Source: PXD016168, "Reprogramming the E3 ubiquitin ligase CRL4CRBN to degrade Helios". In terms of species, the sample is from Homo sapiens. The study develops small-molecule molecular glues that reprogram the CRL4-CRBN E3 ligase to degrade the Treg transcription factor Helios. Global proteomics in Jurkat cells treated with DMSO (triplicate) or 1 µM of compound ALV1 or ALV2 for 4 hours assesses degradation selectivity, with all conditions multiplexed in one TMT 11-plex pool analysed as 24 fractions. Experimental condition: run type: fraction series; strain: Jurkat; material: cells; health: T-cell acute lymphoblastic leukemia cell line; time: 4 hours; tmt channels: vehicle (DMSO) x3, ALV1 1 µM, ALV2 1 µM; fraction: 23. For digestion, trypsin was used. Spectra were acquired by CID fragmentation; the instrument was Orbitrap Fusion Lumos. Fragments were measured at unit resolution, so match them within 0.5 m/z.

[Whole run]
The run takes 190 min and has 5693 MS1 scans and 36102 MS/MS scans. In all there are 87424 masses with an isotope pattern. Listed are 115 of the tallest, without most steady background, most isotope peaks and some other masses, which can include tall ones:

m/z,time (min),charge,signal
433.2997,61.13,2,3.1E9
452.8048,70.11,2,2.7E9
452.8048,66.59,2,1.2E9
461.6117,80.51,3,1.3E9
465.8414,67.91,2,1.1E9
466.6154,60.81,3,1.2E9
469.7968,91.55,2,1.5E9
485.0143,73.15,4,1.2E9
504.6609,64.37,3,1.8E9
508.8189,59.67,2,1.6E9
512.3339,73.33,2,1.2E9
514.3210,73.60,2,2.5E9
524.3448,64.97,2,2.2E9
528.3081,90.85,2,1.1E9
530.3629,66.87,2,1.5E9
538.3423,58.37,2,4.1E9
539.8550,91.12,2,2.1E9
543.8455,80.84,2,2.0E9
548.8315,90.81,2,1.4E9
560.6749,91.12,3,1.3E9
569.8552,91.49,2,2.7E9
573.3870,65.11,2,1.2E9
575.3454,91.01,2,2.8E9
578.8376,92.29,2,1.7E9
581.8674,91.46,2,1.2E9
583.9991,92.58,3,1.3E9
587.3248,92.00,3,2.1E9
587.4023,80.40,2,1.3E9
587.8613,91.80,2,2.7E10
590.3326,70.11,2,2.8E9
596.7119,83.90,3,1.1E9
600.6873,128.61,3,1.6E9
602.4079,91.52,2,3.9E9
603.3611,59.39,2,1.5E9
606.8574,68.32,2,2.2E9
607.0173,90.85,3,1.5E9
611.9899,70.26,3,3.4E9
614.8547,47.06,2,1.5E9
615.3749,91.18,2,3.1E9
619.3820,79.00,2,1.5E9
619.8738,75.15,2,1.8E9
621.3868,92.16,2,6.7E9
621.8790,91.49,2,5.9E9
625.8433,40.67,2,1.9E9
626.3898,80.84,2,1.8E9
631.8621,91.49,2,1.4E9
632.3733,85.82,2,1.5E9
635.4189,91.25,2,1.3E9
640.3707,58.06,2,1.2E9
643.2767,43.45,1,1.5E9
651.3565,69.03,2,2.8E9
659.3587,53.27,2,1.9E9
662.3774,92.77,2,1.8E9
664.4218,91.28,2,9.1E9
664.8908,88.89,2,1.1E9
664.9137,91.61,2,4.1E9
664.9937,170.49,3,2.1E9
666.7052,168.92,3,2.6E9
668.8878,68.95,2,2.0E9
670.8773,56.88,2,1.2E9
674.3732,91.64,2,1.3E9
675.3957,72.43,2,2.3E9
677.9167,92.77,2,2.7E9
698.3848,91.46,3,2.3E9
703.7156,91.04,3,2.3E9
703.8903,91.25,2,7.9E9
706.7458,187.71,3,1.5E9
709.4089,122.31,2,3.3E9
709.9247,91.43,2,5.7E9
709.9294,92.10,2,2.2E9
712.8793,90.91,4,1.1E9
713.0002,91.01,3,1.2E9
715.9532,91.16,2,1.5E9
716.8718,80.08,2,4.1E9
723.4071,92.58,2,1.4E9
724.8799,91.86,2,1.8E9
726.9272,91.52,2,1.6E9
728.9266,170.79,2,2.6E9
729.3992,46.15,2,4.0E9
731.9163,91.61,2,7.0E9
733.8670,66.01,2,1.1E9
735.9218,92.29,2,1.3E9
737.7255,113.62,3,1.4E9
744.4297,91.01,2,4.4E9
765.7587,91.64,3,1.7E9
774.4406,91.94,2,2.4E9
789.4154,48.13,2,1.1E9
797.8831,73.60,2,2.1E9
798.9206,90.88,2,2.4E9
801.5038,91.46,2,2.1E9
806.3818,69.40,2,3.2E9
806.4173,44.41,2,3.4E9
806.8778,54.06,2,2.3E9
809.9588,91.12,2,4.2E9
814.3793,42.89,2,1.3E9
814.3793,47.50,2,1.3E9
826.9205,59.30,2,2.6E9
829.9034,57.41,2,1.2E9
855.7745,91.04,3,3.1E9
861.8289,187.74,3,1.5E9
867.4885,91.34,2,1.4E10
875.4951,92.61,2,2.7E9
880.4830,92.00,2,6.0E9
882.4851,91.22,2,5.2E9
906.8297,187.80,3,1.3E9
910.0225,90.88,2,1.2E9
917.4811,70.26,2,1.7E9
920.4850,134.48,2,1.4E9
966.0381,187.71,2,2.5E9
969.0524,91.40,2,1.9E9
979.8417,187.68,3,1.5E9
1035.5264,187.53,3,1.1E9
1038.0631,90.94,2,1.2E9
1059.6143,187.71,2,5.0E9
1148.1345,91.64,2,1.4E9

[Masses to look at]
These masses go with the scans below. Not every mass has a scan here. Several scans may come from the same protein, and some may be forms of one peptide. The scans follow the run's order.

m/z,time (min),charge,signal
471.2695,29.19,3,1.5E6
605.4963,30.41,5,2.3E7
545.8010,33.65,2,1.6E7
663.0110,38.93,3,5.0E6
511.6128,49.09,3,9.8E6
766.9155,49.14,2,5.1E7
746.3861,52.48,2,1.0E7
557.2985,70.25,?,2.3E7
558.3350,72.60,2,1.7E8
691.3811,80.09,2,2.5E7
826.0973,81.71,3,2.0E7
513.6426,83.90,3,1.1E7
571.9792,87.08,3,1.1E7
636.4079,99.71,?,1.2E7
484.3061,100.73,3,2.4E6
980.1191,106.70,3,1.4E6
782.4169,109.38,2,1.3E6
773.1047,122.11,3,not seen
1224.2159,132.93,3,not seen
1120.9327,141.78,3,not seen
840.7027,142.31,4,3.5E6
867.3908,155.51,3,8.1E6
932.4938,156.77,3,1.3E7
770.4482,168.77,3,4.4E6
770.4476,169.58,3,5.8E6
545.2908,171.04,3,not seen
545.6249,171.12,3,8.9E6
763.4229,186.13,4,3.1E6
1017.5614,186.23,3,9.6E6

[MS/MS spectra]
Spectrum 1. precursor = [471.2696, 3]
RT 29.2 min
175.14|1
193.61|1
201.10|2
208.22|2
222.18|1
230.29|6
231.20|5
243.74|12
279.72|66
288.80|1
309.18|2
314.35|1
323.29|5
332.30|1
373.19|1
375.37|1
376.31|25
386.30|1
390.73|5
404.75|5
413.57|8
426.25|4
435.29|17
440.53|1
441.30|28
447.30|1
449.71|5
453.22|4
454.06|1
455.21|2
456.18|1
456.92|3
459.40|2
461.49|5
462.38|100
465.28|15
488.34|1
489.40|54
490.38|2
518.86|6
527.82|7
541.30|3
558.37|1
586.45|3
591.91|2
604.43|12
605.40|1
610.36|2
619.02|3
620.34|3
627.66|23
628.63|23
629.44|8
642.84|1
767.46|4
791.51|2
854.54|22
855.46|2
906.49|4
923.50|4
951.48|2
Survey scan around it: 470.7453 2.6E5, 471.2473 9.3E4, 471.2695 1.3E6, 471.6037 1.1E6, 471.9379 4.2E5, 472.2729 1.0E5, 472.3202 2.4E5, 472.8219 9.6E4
Fragment ions: 462.38 b(6)²⁺; 279.72 b(3)²⁺; 489.40 y(2); 376.31 y(1); 854.54 y(5); 465.28 prec-H2O³⁺; 604.43 y(3); 518.86 b(7)²⁺; 404.75 b(5)²⁺; 323.29 b(4)²⁺; 767.46 y(4); 453.22 b(6)-H2O²⁺; 426.25 b(2)-NH3; 923.50 b(6); 906.49 b(6)-NH3; 586.45 y(3)-H2O; 541.30 b(3)-NH3; 855.46 y(5) isotope; 490.38 y(2) isotope; 605.40 y(3) isotope
Best match: [+229.1629]-RGDSYDLK[+229.1629] (99%)

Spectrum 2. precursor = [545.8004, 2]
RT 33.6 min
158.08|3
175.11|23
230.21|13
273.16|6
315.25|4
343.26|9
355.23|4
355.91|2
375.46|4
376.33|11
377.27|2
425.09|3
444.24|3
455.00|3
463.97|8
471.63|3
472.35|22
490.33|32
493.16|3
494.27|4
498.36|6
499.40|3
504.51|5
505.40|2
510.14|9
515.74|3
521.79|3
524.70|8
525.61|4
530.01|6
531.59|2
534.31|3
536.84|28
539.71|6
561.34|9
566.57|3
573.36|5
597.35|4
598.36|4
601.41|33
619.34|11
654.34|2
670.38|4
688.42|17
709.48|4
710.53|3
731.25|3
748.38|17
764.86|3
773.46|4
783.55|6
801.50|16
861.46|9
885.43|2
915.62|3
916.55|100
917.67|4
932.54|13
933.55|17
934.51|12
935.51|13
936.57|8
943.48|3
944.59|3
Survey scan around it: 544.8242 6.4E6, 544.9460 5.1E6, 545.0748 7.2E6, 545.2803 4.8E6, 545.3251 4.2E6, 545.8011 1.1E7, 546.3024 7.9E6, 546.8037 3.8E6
Fragment ions: 916.55 b(6); 601.41 b(3); 490.33 y(4); 536.84 prec-H2O²⁺; 175.11 y(1); 472.35 b(2); 748.38 y(6); 688.42 b(4); 801.50 b(5); 619.34 y(5); 343.26 b(1); 273.16 y(2)-NH3; 783.55 b(5)-H2O; 573.36 a(3); 315.25 a(1); 773.46 a(5); 917.67 b(6) isotope; 670.38 b(4)-H2O; 158.08 y(1)-NH3; 444.24 a(2)
Best match: [+229.1629]-IEESIDR (90%)

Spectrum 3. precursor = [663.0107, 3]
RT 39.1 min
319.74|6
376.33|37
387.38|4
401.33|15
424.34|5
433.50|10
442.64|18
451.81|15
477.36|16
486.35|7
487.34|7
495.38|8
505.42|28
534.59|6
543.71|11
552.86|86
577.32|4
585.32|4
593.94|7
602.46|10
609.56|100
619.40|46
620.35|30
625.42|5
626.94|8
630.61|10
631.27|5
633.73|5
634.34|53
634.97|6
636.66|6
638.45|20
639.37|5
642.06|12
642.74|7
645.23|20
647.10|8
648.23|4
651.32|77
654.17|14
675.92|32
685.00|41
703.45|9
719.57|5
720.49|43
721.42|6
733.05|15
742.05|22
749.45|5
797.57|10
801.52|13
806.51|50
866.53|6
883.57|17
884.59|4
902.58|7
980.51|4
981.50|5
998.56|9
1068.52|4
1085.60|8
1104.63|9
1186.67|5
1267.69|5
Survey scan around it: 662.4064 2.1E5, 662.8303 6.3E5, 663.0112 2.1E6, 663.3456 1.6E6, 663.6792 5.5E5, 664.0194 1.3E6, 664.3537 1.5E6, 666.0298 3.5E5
Fragment ions: 552.86 b(8)²⁺; 634.34 b(9)²⁺; 806.51 b(12)²⁺; 619.40 y(3); 720.49 y(4); 685.00 b(10)²⁺; 376.33 y(1); 505.42 y(2); 742.05 b(11)²⁺; 638.45 b(4); 442.64 y(5)²⁺ or b(6)-H2O²⁺; 883.57 y(5); 733.05 b(11)-H2O²⁺; 401.33 b(5)²⁺; 451.81 b(6)²⁺; 801.52 b(5); 543.71 y(7)²⁺ or b(8)-H2O²⁺; 602.46 y(3)-NH3; 797.57 b(12)-H2O²⁺; 703.45 y(4)-NH3; 998.56 y(6); 1104.63 b(8); 1085.60 y(7); 495.38 b(7)²⁺; 486.35 b(7)-H2O²⁺; 902.58 b(6); 593.94 y(8)²⁺; 721.42 y(4) isotope; 866.53 y(5)-NH3; 319.74 b(4)²⁺; 639.37 b(4) isotope; 1267.69 b(9); 981.50 y(6)-NH3; 625.42 b(9)-H2O²⁺; 1186.67 y(8); 424.34 b(2); 980.51 y(6)-H2O
Best match: [+229.1629]-GHTLYTSDYTNEK[+229.1629] (99%)

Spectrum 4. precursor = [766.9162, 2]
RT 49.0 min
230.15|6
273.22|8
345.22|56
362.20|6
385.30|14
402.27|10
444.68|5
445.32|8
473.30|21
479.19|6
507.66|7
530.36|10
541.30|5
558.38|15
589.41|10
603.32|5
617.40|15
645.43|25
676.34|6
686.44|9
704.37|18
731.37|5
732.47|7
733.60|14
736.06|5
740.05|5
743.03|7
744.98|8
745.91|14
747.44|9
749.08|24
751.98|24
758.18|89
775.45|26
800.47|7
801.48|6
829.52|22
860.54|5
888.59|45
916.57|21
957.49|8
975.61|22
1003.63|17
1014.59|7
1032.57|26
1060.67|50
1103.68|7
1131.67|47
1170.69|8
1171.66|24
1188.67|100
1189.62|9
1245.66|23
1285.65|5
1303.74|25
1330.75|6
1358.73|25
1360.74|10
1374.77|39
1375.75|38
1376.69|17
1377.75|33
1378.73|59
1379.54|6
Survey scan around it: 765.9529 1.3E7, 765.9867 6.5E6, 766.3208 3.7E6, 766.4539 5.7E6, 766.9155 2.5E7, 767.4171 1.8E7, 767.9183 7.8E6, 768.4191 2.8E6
Fragment ions: 1188.67 y(13); 758.18 prec-H2O²⁺; 345.22 y(3) or b(1); 1060.67 y(12); 1131.67 b(10); 888.59 b(7); 775.45 b(6); 1032.57 b(9); 645.43 y(7); 1358.73 b(13); 1171.66 b(11)-NH3 or y(13)-NH3; 1245.66 b(12); 975.61 b(8); 829.52 y(9); 473.30 b(2); 916.57 y(10); 704.37 b(5); 1003.63 y(11); 558.38 y(6); 617.40 b(4); 385.30 y(4)-NH3; 589.41 a(4); 402.27 y(4); 530.36 b(3); 1189.62 y(13) isotope; 747.44 a(6); 686.44 b(5)-H2O; 957.49 b(8)-H2O; 1170.69 b(11)-H2O or y(13)-H2O; 445.32 a(2); 1103.68 a(10); 1014.59 b(9)-H2O; 676.34 a(5); 1330.75 a(13); 541.30 y(6)-NH3; 860.54 a(7)
Best match: [+229.1629]-DQGSSALSGVGGIR (99%)

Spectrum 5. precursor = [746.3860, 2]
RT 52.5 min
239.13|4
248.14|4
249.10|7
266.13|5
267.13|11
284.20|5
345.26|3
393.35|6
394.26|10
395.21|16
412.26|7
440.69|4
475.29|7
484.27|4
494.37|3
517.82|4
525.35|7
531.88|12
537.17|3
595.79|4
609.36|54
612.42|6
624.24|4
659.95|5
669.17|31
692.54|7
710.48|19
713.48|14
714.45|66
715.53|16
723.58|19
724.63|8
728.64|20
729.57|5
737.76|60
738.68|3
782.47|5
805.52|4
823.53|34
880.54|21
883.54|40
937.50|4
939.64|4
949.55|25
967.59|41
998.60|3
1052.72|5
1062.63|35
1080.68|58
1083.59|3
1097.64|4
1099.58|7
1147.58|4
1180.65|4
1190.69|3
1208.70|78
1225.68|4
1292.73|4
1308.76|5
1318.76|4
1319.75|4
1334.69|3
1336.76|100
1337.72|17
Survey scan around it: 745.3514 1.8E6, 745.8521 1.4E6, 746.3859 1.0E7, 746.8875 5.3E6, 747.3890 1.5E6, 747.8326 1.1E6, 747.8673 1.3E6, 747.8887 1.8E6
Fragment ions: 1336.76 b(10); 1208.70 b(9); 737.76 prec-H2O²⁺; 1080.68 b(8); 609.36 b(3); 967.59 b(7); 883.54 y(8); 1062.63 b(8)-H2O; 823.53 b(5); 949.55 b(7)-H2O; 880.54 b(6); 710.48 b(4); 1337.72 b(10) isotope; 395.21 y(3)-NH3; 267.13 y(2)-NH3; 394.26 y(3)-H2O; 412.26 y(3); 525.35 y(4); 692.54 b(4)-H2O; 1099.58 y(10); 612.42 y(5); 393.35 b(1); 1052.72 a(8); 284.20 y(2); 782.47 y(7); 266.13 y(2)-H2O; 1308.76 a(10); 1318.76 b(10)-H2O; 805.52 b(5)-H2O; 939.64 a(7); 1190.69 b(9)-H2O; 998.60 y(9); 494.37 b(2)
Best match: [+229.1629]-YTDTLGSIQQH (99%)

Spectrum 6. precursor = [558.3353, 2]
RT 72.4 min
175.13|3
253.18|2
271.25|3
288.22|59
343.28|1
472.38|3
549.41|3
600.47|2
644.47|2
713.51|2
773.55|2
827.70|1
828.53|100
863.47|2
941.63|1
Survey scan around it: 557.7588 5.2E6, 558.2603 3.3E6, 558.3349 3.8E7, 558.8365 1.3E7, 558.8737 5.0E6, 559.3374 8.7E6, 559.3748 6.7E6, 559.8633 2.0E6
Fragment ions: 828.53 b(6); 288.22 y(2); 175.13 y(1); 549.41 prec-H2O²⁺; 271.25 y(2)-NH3; 472.38 b(2); 600.47 b(4); 713.51 b(5); 343.28 b(1); 941.63 b(7)
Best match: [+229.1629]-IEGAIDIR (99%)

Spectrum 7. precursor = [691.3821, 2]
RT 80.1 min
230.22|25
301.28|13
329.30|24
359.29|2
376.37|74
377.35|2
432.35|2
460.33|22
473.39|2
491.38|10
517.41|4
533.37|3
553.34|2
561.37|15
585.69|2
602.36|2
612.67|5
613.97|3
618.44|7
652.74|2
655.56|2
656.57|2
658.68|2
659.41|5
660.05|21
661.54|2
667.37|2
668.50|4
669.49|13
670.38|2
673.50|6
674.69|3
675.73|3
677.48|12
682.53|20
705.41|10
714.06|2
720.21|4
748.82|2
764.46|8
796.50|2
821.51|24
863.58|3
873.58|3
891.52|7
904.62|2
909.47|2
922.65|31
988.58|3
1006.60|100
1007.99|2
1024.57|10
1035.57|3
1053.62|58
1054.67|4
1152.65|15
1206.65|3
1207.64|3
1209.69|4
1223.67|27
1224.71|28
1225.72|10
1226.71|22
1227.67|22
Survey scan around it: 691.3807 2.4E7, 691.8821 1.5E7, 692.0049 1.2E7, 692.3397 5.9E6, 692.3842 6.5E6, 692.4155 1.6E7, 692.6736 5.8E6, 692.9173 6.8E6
Fragment ions: 1006.60 b(7); 376.37 y(1); 1053.62 y(7); 922.65 y(6); 329.30 b(1); 821.51 y(5); 460.33 b(2); 682.53 prec-H2O²⁺; 561.37 b(3); 301.28 a(1); 677.48 y(3); 491.38 y(2); 705.41 b(5); 764.46 y(4); 618.44 b(4); 891.52 b(6); 659.41 y(3)-H2O; 1054.67 y(7) isotope; 863.58 a(6); 1035.57 y(7)-H2O; 873.58 b(6)-H2O; 533.37 a(3); 988.58 b(7)-H2O; 432.35 a(2); 904.62 y(6)-H2O; 473.39 y(2)-H2O; 377.35 y(1) isotope; 359.29 y(1)-NH3
Best match: [+229.1629]-VMTGSWDK[+229.1629] (99%)

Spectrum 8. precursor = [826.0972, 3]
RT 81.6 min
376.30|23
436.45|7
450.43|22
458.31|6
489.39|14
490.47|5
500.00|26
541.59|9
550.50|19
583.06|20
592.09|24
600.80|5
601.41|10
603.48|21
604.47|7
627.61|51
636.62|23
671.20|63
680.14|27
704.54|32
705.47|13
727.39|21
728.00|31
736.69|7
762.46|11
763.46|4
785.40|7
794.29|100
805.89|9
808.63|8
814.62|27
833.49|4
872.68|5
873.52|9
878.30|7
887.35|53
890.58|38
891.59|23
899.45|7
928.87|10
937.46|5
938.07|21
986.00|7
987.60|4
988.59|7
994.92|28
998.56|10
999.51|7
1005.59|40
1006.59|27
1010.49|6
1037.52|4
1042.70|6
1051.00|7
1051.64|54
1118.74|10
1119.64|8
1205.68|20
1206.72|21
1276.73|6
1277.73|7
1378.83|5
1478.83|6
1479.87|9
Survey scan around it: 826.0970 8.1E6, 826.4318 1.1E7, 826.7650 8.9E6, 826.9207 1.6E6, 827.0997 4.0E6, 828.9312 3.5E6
Fragment ions: 794.29 b(13)²⁺; 887.35 b(15)²⁺; 627.61 b(10)-H2O²⁺; 1005.59 y(7); 890.58 y(6); 704.54 y(4); 994.92 b(17)²⁺; 1006.59 y(7) isotope; 680.14 b(11)²⁺; 500.00 b(7)²⁺; 592.09 b(9)-H2O²⁺; 636.62 b(10)²⁺; 891.59 y(6) isotope; 376.30 y(1); 450.43 b(6)²⁺; 727.39 b(12)-H2O²⁺; 603.48 y(3); 1205.68 y(9); 550.50 b(8)²⁺; 489.39 y(2); 705.47 y(4) isotope; 762.46 b(5); 1118.74 y(8); 998.56 b(7); 873.52 y(6)-NH3; 1119.64 y(8) isotope; 736.69 b(12)²⁺; 604.47 y(3) isotope; 1051.00 b(18)²⁺; 999.51 b(7) isotope; 988.59 y(7)-NH3; 899.45 b(6); 458.31 b(2); 1478.83 y(12); 1276.73 y(10); 600.80 b(9)²⁺; 937.46 b(16)²⁺; 872.68 y(6)-H2O; 490.47 y(2) isotope; 763.46 b(5) isotope; 987.60 y(7)-H2O; 833.49 y(5)
Best match: [+229.1629]-LDGSC[+57.0215]HVTTASLDGETNLK[+229.1629] (99%)

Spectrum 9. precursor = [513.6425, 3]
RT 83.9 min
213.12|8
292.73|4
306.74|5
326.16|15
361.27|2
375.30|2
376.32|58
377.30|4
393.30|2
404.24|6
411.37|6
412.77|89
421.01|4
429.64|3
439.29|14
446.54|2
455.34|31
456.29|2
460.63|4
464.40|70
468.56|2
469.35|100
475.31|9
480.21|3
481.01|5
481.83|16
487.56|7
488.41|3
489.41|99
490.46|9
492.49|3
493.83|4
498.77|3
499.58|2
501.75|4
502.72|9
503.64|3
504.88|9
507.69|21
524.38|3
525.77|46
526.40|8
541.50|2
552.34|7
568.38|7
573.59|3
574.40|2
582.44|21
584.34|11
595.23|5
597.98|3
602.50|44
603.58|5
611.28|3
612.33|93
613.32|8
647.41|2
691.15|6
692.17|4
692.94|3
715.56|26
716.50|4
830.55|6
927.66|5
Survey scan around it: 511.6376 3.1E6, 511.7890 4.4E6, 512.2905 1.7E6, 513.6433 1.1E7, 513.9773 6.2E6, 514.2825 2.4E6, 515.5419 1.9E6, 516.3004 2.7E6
Fragment ions: 469.35 b(6)²⁺; 489.41 y(2); 612.33 b(3); 412.77 b(5)²⁺; 464.40 y(6)²⁺; 376.32 y(1); 525.77 b(7)²⁺; 602.50 y(3); 455.34 y(6)-H2O²⁺; 715.56 y(4); 582.44 b(8)²⁺; 507.69 prec-H2O³⁺; 584.34 a(3); 475.31 b(2); 490.46 y(2) isotope; 613.32 b(3) isotope; 830.55 y(5); 603.58 y(3) isotope; 306.74 b(3)²⁺; 927.66 y(6); 377.30 y(1) isotope; 716.50 y(4) isotope; 361.27 b(1)
Best match: [+229.1629]-MNHPDLLIK[+229.1629] (99%)

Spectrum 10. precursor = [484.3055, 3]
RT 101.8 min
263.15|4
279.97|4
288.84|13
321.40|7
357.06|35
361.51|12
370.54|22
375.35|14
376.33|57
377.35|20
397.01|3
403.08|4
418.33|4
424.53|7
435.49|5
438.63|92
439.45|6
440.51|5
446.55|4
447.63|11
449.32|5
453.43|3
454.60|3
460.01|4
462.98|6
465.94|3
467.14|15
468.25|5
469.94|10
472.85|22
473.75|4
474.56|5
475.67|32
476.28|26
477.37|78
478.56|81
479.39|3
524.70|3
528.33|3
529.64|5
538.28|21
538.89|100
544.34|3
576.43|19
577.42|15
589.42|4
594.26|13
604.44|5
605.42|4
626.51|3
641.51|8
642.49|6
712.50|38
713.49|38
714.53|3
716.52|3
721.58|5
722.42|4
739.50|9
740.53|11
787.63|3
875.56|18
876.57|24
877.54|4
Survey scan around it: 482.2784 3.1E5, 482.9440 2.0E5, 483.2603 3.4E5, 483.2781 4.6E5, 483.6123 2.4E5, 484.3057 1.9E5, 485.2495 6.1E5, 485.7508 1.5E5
Fragment ions: 438.63 b(6)²⁺; 478.56 prec-H2O³⁺; 477.37 y(2); 376.33 y(1); 712.50 b(5); 357.06 b(5)²⁺; 370.54 y(4)²⁺; 538.28 b(8)²⁺; 377.35 y(1) isotope; 576.43 y(3); 875.56 b(6); 288.84 y(3)²⁺; 739.50 y(4); 641.51 b(4); 528.33 b(3)
Best match: [+229.1629]-IANLAYVTK[+229.1629] (99%)

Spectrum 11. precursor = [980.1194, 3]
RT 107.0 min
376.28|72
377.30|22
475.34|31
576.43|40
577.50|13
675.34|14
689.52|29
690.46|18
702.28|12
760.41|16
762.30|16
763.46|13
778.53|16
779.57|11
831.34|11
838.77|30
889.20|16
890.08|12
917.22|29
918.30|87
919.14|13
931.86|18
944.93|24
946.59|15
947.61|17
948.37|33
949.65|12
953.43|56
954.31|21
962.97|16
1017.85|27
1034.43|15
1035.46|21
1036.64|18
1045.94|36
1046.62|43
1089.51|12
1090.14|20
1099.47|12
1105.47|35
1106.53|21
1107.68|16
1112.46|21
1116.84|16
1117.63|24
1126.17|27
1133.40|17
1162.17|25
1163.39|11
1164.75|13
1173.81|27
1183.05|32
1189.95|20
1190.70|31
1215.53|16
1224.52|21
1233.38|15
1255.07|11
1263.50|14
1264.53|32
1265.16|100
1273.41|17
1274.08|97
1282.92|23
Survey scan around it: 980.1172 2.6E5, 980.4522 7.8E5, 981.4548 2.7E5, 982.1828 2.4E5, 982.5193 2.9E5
Fragment ions: 376.28 y(1); 953.43 y(18)²⁺; 576.43 y(3); 1045.94 y(21)²⁺; 1105.47 b(12); 475.34 y(2); 838.77 y(15)²⁺; 689.52 y(4); 1173.81 y(9); 377.30 y(1) isotope; 1106.53 b(12) isotope; 1189.95 y(25)²⁺; 762.30 b(7); 889.20 y(16)²⁺; 1034.43 b(11); 675.34 b(6); 1263.50 b(14); 577.50 y(3) isotope; 702.28 b(16)-H2O²⁺ or y(12)²⁺; 831.34 b(8)-H2O
Best match: [+42.0106]-MEEEGGSSGGAAGTSADGGDGGEQLLTVK[+229.1629] (99%)

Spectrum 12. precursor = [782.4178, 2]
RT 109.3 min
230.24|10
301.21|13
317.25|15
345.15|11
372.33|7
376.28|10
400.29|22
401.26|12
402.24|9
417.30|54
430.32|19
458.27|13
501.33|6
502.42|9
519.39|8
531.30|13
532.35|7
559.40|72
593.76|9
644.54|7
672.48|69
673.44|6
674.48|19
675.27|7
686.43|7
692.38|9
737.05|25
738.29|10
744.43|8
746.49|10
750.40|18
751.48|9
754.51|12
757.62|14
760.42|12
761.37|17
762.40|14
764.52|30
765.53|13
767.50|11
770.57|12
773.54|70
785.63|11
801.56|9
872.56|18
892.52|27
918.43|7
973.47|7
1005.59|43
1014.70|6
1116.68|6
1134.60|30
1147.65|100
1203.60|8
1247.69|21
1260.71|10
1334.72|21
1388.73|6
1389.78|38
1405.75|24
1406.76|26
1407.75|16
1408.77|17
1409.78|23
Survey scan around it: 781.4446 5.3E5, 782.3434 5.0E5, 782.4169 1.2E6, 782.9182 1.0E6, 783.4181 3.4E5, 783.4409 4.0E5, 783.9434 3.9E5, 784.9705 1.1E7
Fragment ions: 1147.65 b(8); 559.40 b(3); 773.54 prec-H2O²⁺; 672.48 b(4); 417.30 y(3); 1005.59 y(8); 1389.78 b(10); 1134.60 y(9); 892.52 y(7); 400.29 y(3)-NH3; 1247.69 y(10); 430.32 b(2); 872.56 b(6); 761.37 y(6)-H2O; 317.25 b(1); 531.30 a(3); 767.50 b(5)-H2O; 785.63 b(5); 1260.71 b(9); 692.38 y(5); 532.35 y(4); 644.54 a(4); 1116.68 y(9)-H2O; 1014.70 b(7)-H2O; 673.44 b(4) isotope
Best match: [+229.1629]-SLELISC[+57.0215]DLER (99%)

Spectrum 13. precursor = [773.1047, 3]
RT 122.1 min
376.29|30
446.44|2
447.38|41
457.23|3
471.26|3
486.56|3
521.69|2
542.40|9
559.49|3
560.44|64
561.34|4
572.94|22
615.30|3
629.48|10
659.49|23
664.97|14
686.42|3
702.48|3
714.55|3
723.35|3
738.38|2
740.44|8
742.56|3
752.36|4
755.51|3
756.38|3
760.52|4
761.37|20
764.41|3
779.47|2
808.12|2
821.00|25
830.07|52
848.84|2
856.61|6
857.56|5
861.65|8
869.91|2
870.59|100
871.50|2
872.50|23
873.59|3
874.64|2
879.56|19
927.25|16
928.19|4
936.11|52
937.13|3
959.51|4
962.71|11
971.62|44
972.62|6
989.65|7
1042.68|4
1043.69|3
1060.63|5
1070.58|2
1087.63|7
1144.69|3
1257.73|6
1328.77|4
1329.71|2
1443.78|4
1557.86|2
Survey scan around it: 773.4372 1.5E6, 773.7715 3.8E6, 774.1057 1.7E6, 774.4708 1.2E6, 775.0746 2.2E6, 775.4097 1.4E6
Fragment ions: 870.59 b(15)-H2O²⁺; 560.44 y(3); 830.07 b(14)²⁺; 936.11 b(16)²⁺; 971.62 b(17)²⁺; 447.38 y(2); 376.29 y(1); 821.00 b(14)-H2O²⁺; 872.50 b(6); 659.49 y(4); 572.94 b(9)²⁺; 879.56 b(15)²⁺ or y(15)-H2O²⁺; 927.25 b(16)-H2O²⁺; 664.97 b(11)²⁺; 962.71 b(17)-H2O²⁺; 629.48 b(10)²⁺; 542.40 b(3); 1087.63 b(8); 989.65 y(7); 1257.73 b(10); 856.61 y(6)-H2O; 1060.63 y(8); 561.34 y(3) isotope; 1042.68 y(8)-H2O; 1328.77 b(11); 1443.78 b(12); 959.51 b(7); 760.52 y(5); 471.26 b(2); 702.48 b(4); 873.59 b(6) isotope; 1144.69 b(9); 723.35 y(12)²⁺; 1329.71 b(11) isotope; 1070.58 b(8)-NH3; 1557.86 b(13)
Best match: [+229.1629]-QIAC[+57.0215]GISQGLADNTVIAK[+229.1629] (99%)

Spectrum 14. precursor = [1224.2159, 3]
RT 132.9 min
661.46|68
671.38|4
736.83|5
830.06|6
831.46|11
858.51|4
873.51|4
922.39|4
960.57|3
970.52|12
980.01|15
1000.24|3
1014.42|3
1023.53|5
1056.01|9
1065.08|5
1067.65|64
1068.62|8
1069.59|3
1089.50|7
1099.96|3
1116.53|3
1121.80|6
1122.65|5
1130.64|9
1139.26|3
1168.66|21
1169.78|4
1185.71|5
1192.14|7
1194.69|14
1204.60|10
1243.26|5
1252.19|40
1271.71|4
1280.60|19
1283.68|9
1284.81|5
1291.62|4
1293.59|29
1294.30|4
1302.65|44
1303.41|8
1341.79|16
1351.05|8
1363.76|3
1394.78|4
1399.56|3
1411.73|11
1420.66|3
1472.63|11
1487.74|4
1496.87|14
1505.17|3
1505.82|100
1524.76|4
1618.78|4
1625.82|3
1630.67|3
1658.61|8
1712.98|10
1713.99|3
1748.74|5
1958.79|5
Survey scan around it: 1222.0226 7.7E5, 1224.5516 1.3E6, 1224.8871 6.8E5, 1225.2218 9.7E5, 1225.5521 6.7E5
Fragment ions: 1505.82 b(24)²⁺; 661.46 y(5); 1067.65 y(9); 1302.65 b(20)²⁺; 1252.19 b(19)²⁺; 1293.59 b(20)-H2O²⁺; 1168.66 y(10); 980.01 b(14)²⁺; 1496.87 b(24)-H2O²⁺; 1194.69 b(18)²⁺; 970.52 y(8); 831.46 b(5); 1411.73 y(12); 1472.63 b(10); 1712.98 y(15); 1204.60 b(8); 1130.64 b(17)²⁺; 1283.68 y(11); 1068.62 y(9) isotope; 1351.05 b(21)²⁺; 1658.61 b(11); 1089.50 b(7); 830.06 b(11)²⁺; 1958.79 b(14); 1284.81 y(11) isotope; 1748.74 b(28)²⁺; 1243.26 b(19)-H2O²⁺; 1023.53 b(15)²⁺; 1065.08 b(16)-H2O²⁺; 736.83 b(10)²⁺; 1185.71 b(18)-H2O²⁺; 1524.76 y(13); 922.39 b(13)²⁺; 1394.78 y(12)-NH3; 671.38 b(9)²⁺; 1169.78 y(10) isotope; 1618.78 b(26)²⁺; 1291.62 y(22)²⁺; 873.51 y(7); 858.51 b(12)²⁺; 1713.99 y(15) isotope; 1014.42 b(15)-H2O²⁺; 960.57 b(6); 1625.82 y(14); 1420.66 y(24)²⁺
Best match: [+229.1629]-VEEEDEEDHMWGQDSTLQDTPPPDPEIFR (99%)

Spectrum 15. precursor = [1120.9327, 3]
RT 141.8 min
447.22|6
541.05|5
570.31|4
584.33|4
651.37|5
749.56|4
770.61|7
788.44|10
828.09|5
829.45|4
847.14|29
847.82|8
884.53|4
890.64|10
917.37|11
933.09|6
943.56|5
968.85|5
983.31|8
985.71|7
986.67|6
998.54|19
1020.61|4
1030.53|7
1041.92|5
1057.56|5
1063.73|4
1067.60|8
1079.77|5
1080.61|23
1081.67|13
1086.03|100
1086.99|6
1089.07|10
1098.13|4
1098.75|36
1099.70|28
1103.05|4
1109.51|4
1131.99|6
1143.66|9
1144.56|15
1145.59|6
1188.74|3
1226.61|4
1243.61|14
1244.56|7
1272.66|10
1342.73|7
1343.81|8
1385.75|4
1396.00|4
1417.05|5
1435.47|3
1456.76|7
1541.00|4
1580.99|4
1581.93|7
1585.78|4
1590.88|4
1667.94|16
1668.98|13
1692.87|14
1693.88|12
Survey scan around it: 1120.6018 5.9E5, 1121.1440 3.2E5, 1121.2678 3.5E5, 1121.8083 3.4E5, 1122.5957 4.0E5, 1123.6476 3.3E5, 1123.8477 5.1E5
Fragment ions: 1098.75 b(8); 847.14 y(17)²⁺; 1099.70 b(8) isotope; 1080.61 b(8)-H2O; 1144.56 y(11); 1243.61 y(12); 1692.87 y(17); 1693.88 y(17) isotope; 890.64 y(18)²⁺; 1143.66 b(21)-H2O²⁺; 983.31 y(20)²⁺; 1343.81 y(27)-H2O²⁺; 1581.93 b(13); 1342.73 y(13); 1244.56 y(12) isotope; 985.71 b(7); 770.61 b(5); 447.22 y(4); 1145.59 y(11) isotope; 1057.56 y(10); 943.56 y(9); 829.45 y(8); 1226.61 y(12)-NH3; 1396.00 b(11); 584.33 y(5); 884.53 b(6); 1188.74 y(24)²⁺
Best match: [+229.1629]-LVNTLNTIPSLGQ[+0.9840]SPGPVVVSNNSSAHGSQR (60%); [+229.1629]-LVNTLNTIPSLGQSPGPVVVSNNSSAHGSQR picked at isotope +1 (25%); something else (15%)

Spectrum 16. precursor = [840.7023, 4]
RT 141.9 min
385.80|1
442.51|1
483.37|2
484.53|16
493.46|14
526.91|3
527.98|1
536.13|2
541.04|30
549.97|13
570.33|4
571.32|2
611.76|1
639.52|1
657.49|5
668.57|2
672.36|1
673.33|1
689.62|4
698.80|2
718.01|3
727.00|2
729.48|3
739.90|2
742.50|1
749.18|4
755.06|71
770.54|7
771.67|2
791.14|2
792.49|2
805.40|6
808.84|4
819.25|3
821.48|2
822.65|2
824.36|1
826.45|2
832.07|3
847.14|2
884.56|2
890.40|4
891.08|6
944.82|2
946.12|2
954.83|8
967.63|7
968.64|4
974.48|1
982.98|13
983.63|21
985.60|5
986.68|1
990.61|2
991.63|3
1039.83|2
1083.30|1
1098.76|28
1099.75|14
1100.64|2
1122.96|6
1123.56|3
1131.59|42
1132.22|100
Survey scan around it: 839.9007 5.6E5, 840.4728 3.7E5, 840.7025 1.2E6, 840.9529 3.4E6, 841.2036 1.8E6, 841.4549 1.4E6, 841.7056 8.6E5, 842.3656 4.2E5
Fragment ions: 755.06 y(23)³⁺; 1131.59 y(23)²⁺; 1098.76 b(8); 1099.75 b(8) isotope; 493.46 b(7)²⁺; 982.98 y(20)²⁺; 549.97 b(8)²⁺; 954.83 y(19)²⁺; 770.54 b(5); 985.60 b(7); 657.49 b(4); 890.40 y(18)²⁺; 1039.83 y(21)²⁺; 771.67 b(5) isotope; 986.68 b(7) isotope
Best match: [+229.1629]-LVNTLNTIPSLGQSPGPVVVSNNSSAHGSQR (90%)

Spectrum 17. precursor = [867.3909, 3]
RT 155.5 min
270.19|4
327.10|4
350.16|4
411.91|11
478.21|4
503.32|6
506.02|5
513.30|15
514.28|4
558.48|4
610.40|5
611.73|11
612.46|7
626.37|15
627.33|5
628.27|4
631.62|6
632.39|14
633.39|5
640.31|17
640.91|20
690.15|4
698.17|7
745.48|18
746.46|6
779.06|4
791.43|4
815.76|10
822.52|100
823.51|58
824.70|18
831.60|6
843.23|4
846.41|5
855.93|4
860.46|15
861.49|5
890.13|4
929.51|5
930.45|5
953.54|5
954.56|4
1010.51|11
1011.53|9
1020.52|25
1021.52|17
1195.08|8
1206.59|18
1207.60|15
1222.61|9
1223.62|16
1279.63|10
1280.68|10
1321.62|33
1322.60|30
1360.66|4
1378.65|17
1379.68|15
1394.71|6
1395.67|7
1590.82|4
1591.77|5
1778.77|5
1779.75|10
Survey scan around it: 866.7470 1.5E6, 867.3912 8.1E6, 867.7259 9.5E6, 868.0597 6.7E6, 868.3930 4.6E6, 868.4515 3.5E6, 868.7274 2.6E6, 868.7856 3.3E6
Fragment ions: 822.52 y(7); 823.51 y(7) isotope; 1321.62 b(8); 1322.60 b(8) isotope; 1020.52 b(6); 745.48 b(4); 1206.59 b(7); 1021.52 b(6) isotope; 640.31 y(12)²⁺; 1378.65 b(9); 860.46 b(5); 1379.68 b(9) isotope; 1207.60 b(7) isotope; 513.30 y(4); 626.37 y(5); 632.39 b(3); 1010.51 y(9); 411.91 y(7)²⁺; 611.73 y(11)²⁺; 1279.63 y(12); 1011.53 y(9) isotope; 1222.61 y(11); 746.46 b(4) isotope; 1394.71 y(13); 503.32 b(2); 506.02 y(9)²⁺; 627.33 y(5) isotope; 953.54 y(8); 633.39 b(3) isotope; 929.51 b(14)-H2O²⁺; 861.49 b(5) isotope; 1778.77 b(13); 514.28 y(4) isotope; 1590.82 b(11); 350.16 y(3); 954.56 y(8) isotope; 890.13 b(13)²⁺; 1360.66 b(9)-H2O
Best match: [+229.1629]-C[+57.0215]IELDC[+57.0215]WDGPDGMPVIYHGH (99%)

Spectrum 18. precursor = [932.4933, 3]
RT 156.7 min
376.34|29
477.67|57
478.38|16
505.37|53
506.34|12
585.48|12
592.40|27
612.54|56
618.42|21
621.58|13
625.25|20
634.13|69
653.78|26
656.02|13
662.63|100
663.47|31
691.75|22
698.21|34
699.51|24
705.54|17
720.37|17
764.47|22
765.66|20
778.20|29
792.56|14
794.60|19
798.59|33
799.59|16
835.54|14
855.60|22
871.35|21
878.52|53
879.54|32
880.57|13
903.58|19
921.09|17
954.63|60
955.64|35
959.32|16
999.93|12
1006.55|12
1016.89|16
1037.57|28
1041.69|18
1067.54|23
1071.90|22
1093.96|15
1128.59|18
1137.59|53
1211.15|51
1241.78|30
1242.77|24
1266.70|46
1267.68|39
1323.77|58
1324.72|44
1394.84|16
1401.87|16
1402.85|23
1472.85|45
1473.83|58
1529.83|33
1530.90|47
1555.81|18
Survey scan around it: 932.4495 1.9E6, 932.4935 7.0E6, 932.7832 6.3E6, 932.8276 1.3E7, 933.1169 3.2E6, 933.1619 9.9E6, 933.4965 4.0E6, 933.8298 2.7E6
Fragment ions: 662.63 y(10)²⁺; 634.13 y(9)²⁺; 954.63 b(7); 1323.77 y(10); 878.52 y(6); 1266.70 y(9); 1472.85 b(12); 1324.72 y(10) isotope; 1267.68 y(9) isotope; 955.64 b(7) isotope; 698.21 y(11)²⁺; 798.59 b(5); 1529.83 b(13); 879.54 y(6) isotope; 663.47 y(4); 1241.78 b(10); 778.20 y(12)²⁺; 376.34 y(1); 592.40 y(3); 1242.77 b(10) isotope; 699.51 b(4); 1067.54 b(18)²⁺; 855.60 b(6); 764.47 y(5); 1128.59 b(9); 1041.69 b(8); 1394.84 y(11); 1016.89 b(17)²⁺; 1401.87 b(11); 799.59 b(5) isotope; 621.58 b(10)²⁺; 585.48 b(3) or y(8)²⁺; 999.93 y(17)²⁺; 1006.55 y(7)
Best match: [+229.1629]-ELLNVGVSSLC[+57.0215]AGPYQNTADTK[+229.1629] (99%)

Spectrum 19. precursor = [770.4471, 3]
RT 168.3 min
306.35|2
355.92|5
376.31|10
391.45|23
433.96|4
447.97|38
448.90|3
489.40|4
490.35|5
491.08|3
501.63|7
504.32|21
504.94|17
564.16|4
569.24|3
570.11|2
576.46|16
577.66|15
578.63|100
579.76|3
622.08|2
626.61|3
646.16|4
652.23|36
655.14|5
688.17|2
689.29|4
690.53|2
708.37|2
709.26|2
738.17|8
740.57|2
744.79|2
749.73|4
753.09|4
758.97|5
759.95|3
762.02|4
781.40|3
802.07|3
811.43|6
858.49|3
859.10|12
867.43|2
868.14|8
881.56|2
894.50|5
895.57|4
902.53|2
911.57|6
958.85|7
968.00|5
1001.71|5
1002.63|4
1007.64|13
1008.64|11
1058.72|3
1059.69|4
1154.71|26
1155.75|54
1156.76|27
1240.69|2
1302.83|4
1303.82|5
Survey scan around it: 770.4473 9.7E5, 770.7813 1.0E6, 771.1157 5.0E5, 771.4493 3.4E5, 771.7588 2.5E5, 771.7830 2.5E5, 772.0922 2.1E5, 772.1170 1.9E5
Fragment ions: 578.63 y(9)²⁺; 1155.75 y(9); 447.97 b(6)²⁺; 652.23 y(10)²⁺; 1156.76 y(9) isotope; 1154.71 b(8); 391.45 b(5)²⁺; 504.32 b(7)²⁺; 576.46 y(3); 1007.64 b(7); 376.31 y(1); 1001.71 y(7); 894.50 b(6); 1302.83 y(10); 489.40 y(2); 1002.63 y(7) isotope; 1058.72 y(8); 781.40 b(5)
Best match: [+229.1629]-DHEVALIFPGPQSISIK[+229.1629] (99%)

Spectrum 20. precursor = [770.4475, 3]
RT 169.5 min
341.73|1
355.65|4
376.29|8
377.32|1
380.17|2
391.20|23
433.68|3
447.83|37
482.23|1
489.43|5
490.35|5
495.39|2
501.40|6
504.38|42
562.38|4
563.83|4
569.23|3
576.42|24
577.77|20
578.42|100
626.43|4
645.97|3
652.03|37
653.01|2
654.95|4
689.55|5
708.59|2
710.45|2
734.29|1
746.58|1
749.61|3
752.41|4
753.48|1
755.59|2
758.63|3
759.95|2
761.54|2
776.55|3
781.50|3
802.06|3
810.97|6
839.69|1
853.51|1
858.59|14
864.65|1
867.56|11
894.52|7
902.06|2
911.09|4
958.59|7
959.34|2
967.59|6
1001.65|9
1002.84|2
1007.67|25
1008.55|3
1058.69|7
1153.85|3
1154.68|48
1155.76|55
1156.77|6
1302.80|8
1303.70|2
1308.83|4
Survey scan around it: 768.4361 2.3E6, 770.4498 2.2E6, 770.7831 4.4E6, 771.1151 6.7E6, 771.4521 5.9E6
Same precursor as scan 19. The peaks in common include scan 19's y(2), y(3), y(7), y(8), y(9), y(9)²⁺, y(10) and y(10)²⁺.
Fragment ions: 578.42 y(9)²⁺; 1155.76 y(9); 1154.68 b(8); 504.38 b(7)²⁺; 652.03 y(10)²⁺; 447.83 b(6)²⁺; 1007.67 b(7); 576.42 y(3); 391.20 b(5)²⁺; 577.77 b(8)²⁺; 858.59 b(14)-H2O²⁺; 867.56 b(14)²⁺; 1001.65 y(7); 1302.80 y(10); 376.29 y(1); 958.59 b(16)-H2O²⁺; 1058.69 y(8); 894.52 b(6); 1156.77 y(9) isotope; 501.40 y(7)²⁺; 810.97 b(13)²⁺; 967.59 b(16)²⁺; 689.55 y(4); 489.43 y(2); 911.09 b(15)²⁺; 654.95 b(10)²⁺; 626.43 b(9)²⁺; 1308.83 b(10); 776.55 y(5); 1008.55 b(7) isotope; 645.97 b(10)-H2O²⁺; 802.06 b(13)-H2O²⁺; 781.50 b(5); 1303.70 y(10) isotope; 710.45 b(4); 1002.84 y(7) isotope; 377.32 y(1) isotope
Best match: [+229.1629]-DHEVALIFPGPQSISIK[+229.1629] (99%)

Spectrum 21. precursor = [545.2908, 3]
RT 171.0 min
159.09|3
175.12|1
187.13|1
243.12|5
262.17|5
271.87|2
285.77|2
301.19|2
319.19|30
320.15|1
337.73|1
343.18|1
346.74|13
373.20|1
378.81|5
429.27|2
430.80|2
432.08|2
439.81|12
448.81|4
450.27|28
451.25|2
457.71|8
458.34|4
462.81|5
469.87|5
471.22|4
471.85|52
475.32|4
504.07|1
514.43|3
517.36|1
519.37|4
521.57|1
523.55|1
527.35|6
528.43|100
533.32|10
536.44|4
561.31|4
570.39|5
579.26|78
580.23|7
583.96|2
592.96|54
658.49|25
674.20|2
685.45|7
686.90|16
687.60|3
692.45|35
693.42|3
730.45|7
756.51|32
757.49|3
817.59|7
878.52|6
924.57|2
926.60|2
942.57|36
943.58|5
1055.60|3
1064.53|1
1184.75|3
Fragment ions: 528.43 b(7)²⁺; 579.26 y(5); 592.96 b(8)²⁺; 471.85 b(6)²⁺; 942.57 b(6); 692.45 y(6); 756.51 b(5); 319.19 y(3); 450.27 y(4); 658.49 b(9)²⁺; 686.90 b(10)²⁺; 346.74 y(6)²⁺; 439.81 y(7)²⁺; 730.45 b(11)²⁺; 580.23 y(5) isotope; 685.45 b(4); 878.52 y(7); 262.17 y(2); 462.81 b(6)-H2O²⁺; 943.58 b(6) isotope; 570.39 b(3); 475.32 y(8)²⁺; 519.37 b(7)-H2O²⁺; 471.22 b(2); 561.31 y(5)-H2O; 757.49 b(5) isotope; 159.09 imm(W); 1184.75 b(8); 693.42 y(6) isotope; 1055.60 b(7); 451.25 y(4) isotope; 1064.53 y(9)
Best match: [+229.1629]-QLVDAWIEMGSR (99%)

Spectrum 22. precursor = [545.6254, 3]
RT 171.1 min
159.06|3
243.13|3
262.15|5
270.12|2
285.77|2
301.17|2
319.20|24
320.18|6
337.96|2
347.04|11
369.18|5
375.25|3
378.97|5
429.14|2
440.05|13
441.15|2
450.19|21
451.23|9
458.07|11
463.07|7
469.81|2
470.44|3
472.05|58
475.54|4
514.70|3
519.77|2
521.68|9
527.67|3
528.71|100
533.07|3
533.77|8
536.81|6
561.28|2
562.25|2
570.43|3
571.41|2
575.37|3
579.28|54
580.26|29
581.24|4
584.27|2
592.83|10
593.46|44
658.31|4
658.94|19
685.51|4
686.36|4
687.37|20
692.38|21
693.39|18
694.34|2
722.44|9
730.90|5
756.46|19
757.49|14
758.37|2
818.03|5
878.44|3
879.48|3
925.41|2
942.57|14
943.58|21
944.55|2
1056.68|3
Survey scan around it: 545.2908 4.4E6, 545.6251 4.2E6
Fragment ions: 528.71 b(7)²⁺; 472.05 b(6)²⁺; 579.28 y(5); 319.20 y(3); 450.19 y(4); 692.38 y(6); 756.46 b(5); 942.57 b(6); 440.05 y(7)²⁺; 347.04 y(6)²⁺; 592.83 b(8)²⁺; 262.15 y(2); 658.31 b(9)²⁺; 685.51 b(4); 878.44 y(7); 570.43 b(3); 159.06 imm(W); 561.28 y(5)-H2O
Best match: [+229.1629]-QLVDAWIEMGSR picked at isotope +1 (98%)

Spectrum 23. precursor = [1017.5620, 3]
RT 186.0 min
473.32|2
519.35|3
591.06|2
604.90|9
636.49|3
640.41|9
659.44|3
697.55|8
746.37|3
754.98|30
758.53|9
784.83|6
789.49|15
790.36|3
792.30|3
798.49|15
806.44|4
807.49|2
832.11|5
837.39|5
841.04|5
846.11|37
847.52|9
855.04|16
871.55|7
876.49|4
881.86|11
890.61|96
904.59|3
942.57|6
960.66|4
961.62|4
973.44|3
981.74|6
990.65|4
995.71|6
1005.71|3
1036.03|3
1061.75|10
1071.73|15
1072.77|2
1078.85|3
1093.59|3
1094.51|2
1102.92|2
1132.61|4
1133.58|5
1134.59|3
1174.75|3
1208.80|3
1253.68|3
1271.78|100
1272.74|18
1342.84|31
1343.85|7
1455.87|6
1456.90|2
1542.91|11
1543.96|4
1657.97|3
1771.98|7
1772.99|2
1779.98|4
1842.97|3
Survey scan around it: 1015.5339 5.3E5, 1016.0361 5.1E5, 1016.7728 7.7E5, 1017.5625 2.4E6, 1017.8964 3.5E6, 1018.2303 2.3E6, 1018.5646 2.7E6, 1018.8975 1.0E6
Fragment ions: 1271.78 y(12); 890.61 b(15)²⁺; 846.11 b(14)-H2O²⁺; 1342.84 y(13); 754.98 b(12)²⁺; 1272.74 y(12) isotope; 855.04 b(14)²⁺; 789.49 b(13)-H2O²⁺; 1071.73 b(8); 798.49 b(13)²⁺ or y(23)³⁺; 1542.91 y(15); 881.86 b(15)-H2O²⁺ or b(15)-NH3²⁺; 1061.75 y(10); 640.41 b(10)²⁺; 847.52 y(8); 604.90 b(9)²⁺; 758.53 b(5); 697.55 b(11)²⁺; 871.55 b(6); 1771.98 y(17); 995.71 b(17)²⁺; 1455.87 y(14); 960.66 y(9); 990.65 y(19)²⁺; 1543.96 y(15) isotope; 1779.98 b(15); 1174.75 y(11); 636.49 y(12)²⁺; 659.44 b(4); 1657.97 y(16); 1842.97 y(18); 519.35 y(5); 1208.80 b(9); 1072.77 b(8) isotope; 1456.90 y(14) isotope; 1772.99 y(17) isotope
Best match: [+229.1629]-QSTLVIAEHANDSLAPITLNTITAATR (98%)

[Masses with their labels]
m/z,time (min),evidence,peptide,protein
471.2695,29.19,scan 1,[+229.1629]-RGDSYDLK[+229.1629],VAV1
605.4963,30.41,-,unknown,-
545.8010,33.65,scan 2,[+229.1629]-IEESIDR,MCM6
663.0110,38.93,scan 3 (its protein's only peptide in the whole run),[+229.1629]-GHTLYTSDYTNEK[+229.1629],ARHGAP12 (rests on one peptide)
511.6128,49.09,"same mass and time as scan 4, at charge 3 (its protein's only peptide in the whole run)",[+229.1629]-DQGSSALSGVGGIR,IKZF1 (rests on one peptide)
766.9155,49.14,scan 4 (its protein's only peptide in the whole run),[+229.1629]-DQGSSALSGVGGIR,IKZF1 (rests on one peptide)
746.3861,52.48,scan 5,[+229.1629]-YTDTLGSIQQH,VAV1
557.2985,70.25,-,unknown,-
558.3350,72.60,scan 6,[+229.1629]-IEGAIDIR,PLCG1
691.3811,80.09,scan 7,[+229.1629]-VMTGSWDK[+229.1629],RAE1
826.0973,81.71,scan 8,[+229.1629]-LDGSC[+57.0215]HVTTASLDGETNLK[+229.1629],ATP11B
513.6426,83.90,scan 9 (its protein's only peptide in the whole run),[+229.1629]-MNHPDLLIK[+229.1629],TUT4 (rests on one peptide)
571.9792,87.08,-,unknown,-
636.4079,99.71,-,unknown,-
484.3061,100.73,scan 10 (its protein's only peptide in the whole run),[+229.1629]-IANLAYVTK[+229.1629],MOV10 (rests on one peptide)
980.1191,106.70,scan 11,[+42.0106]-MEEEGGSSGGAAGTSADGGDGGEQLLTVK[+229.1629],RPS6KA5
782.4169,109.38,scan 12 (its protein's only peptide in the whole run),[+229.1629]-SLELISC[+57.0215]DLER,LRRC8B (rests on one peptide)
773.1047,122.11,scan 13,[+229.1629]-QIAC[+57.0215]GISQGLADNTVIAK[+229.1629],TARS1
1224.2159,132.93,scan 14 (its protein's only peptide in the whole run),[+229.1629]-VEEEDEEDHMWGQDSTLQDTPPPDPEIFR,ZKSCAN1 (rests on one peptide)
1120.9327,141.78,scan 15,[+229.1629]-LVNTLNTIPSLGQ[+0.9840]SPGPVVVSNNSSAHGSQR (modification uncertain),POGZ
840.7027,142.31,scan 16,[+229.1629]-LVNTLNTIPSLGQSPGPVVVSNNSSAHGSQR,POGZ
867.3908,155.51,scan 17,[+229.1629]-C[+57.0215]IELDC[+57.0215]WDGPDGMPVIYHGH,PLCG1
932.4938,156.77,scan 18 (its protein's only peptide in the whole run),[+229.1629]-ELLNVGVSSLC[+57.0215]AGPYQNTADTK[+229.1629],TASOR2 (rests on one peptide)
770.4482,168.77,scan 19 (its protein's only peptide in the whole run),[+229.1629]-DHEVALIFPGPQSISIK[+229.1629],DTWD1 (rests on one peptide)
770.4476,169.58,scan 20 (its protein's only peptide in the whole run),[+229.1629]-DHEVALIFPGPQSISIK[+229.1629],DTWD1 (rests on one peptide)
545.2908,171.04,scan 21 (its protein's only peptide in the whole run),[+229.1629]-QLVDAWIEMGSR,VPS18 (rests on one peptide)
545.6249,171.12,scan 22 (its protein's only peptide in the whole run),[+229.1629]-QLVDAWIEMGSR picked at isotope +1,VPS18 (rests on one peptide)
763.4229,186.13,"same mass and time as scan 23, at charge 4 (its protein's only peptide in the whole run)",[+229.1629]-QSTLVIAEHANDSLAPITLNTITAATR,ETFA (rests on one peptide)
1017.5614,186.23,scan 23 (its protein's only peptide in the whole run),[+229.1629]-QSTLVIAEHANDSLAPITLNTITAATR,ETFA (rests on one peptide)

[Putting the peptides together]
- Scans 1 and 5: 2 peptides of Proto-oncogene vav (VAV1, P15498). These scans cover residues 209-219 and 437-444 of its 845 residues.
- Scans 6 and 17: 2 peptides of 1-phosphatidylinositol 4,5-bisphosphate phosphodiesterase gamma-1 (PLCG1, P19174). These scans cover residues 69-76 and 363-382 of its 1290 residues.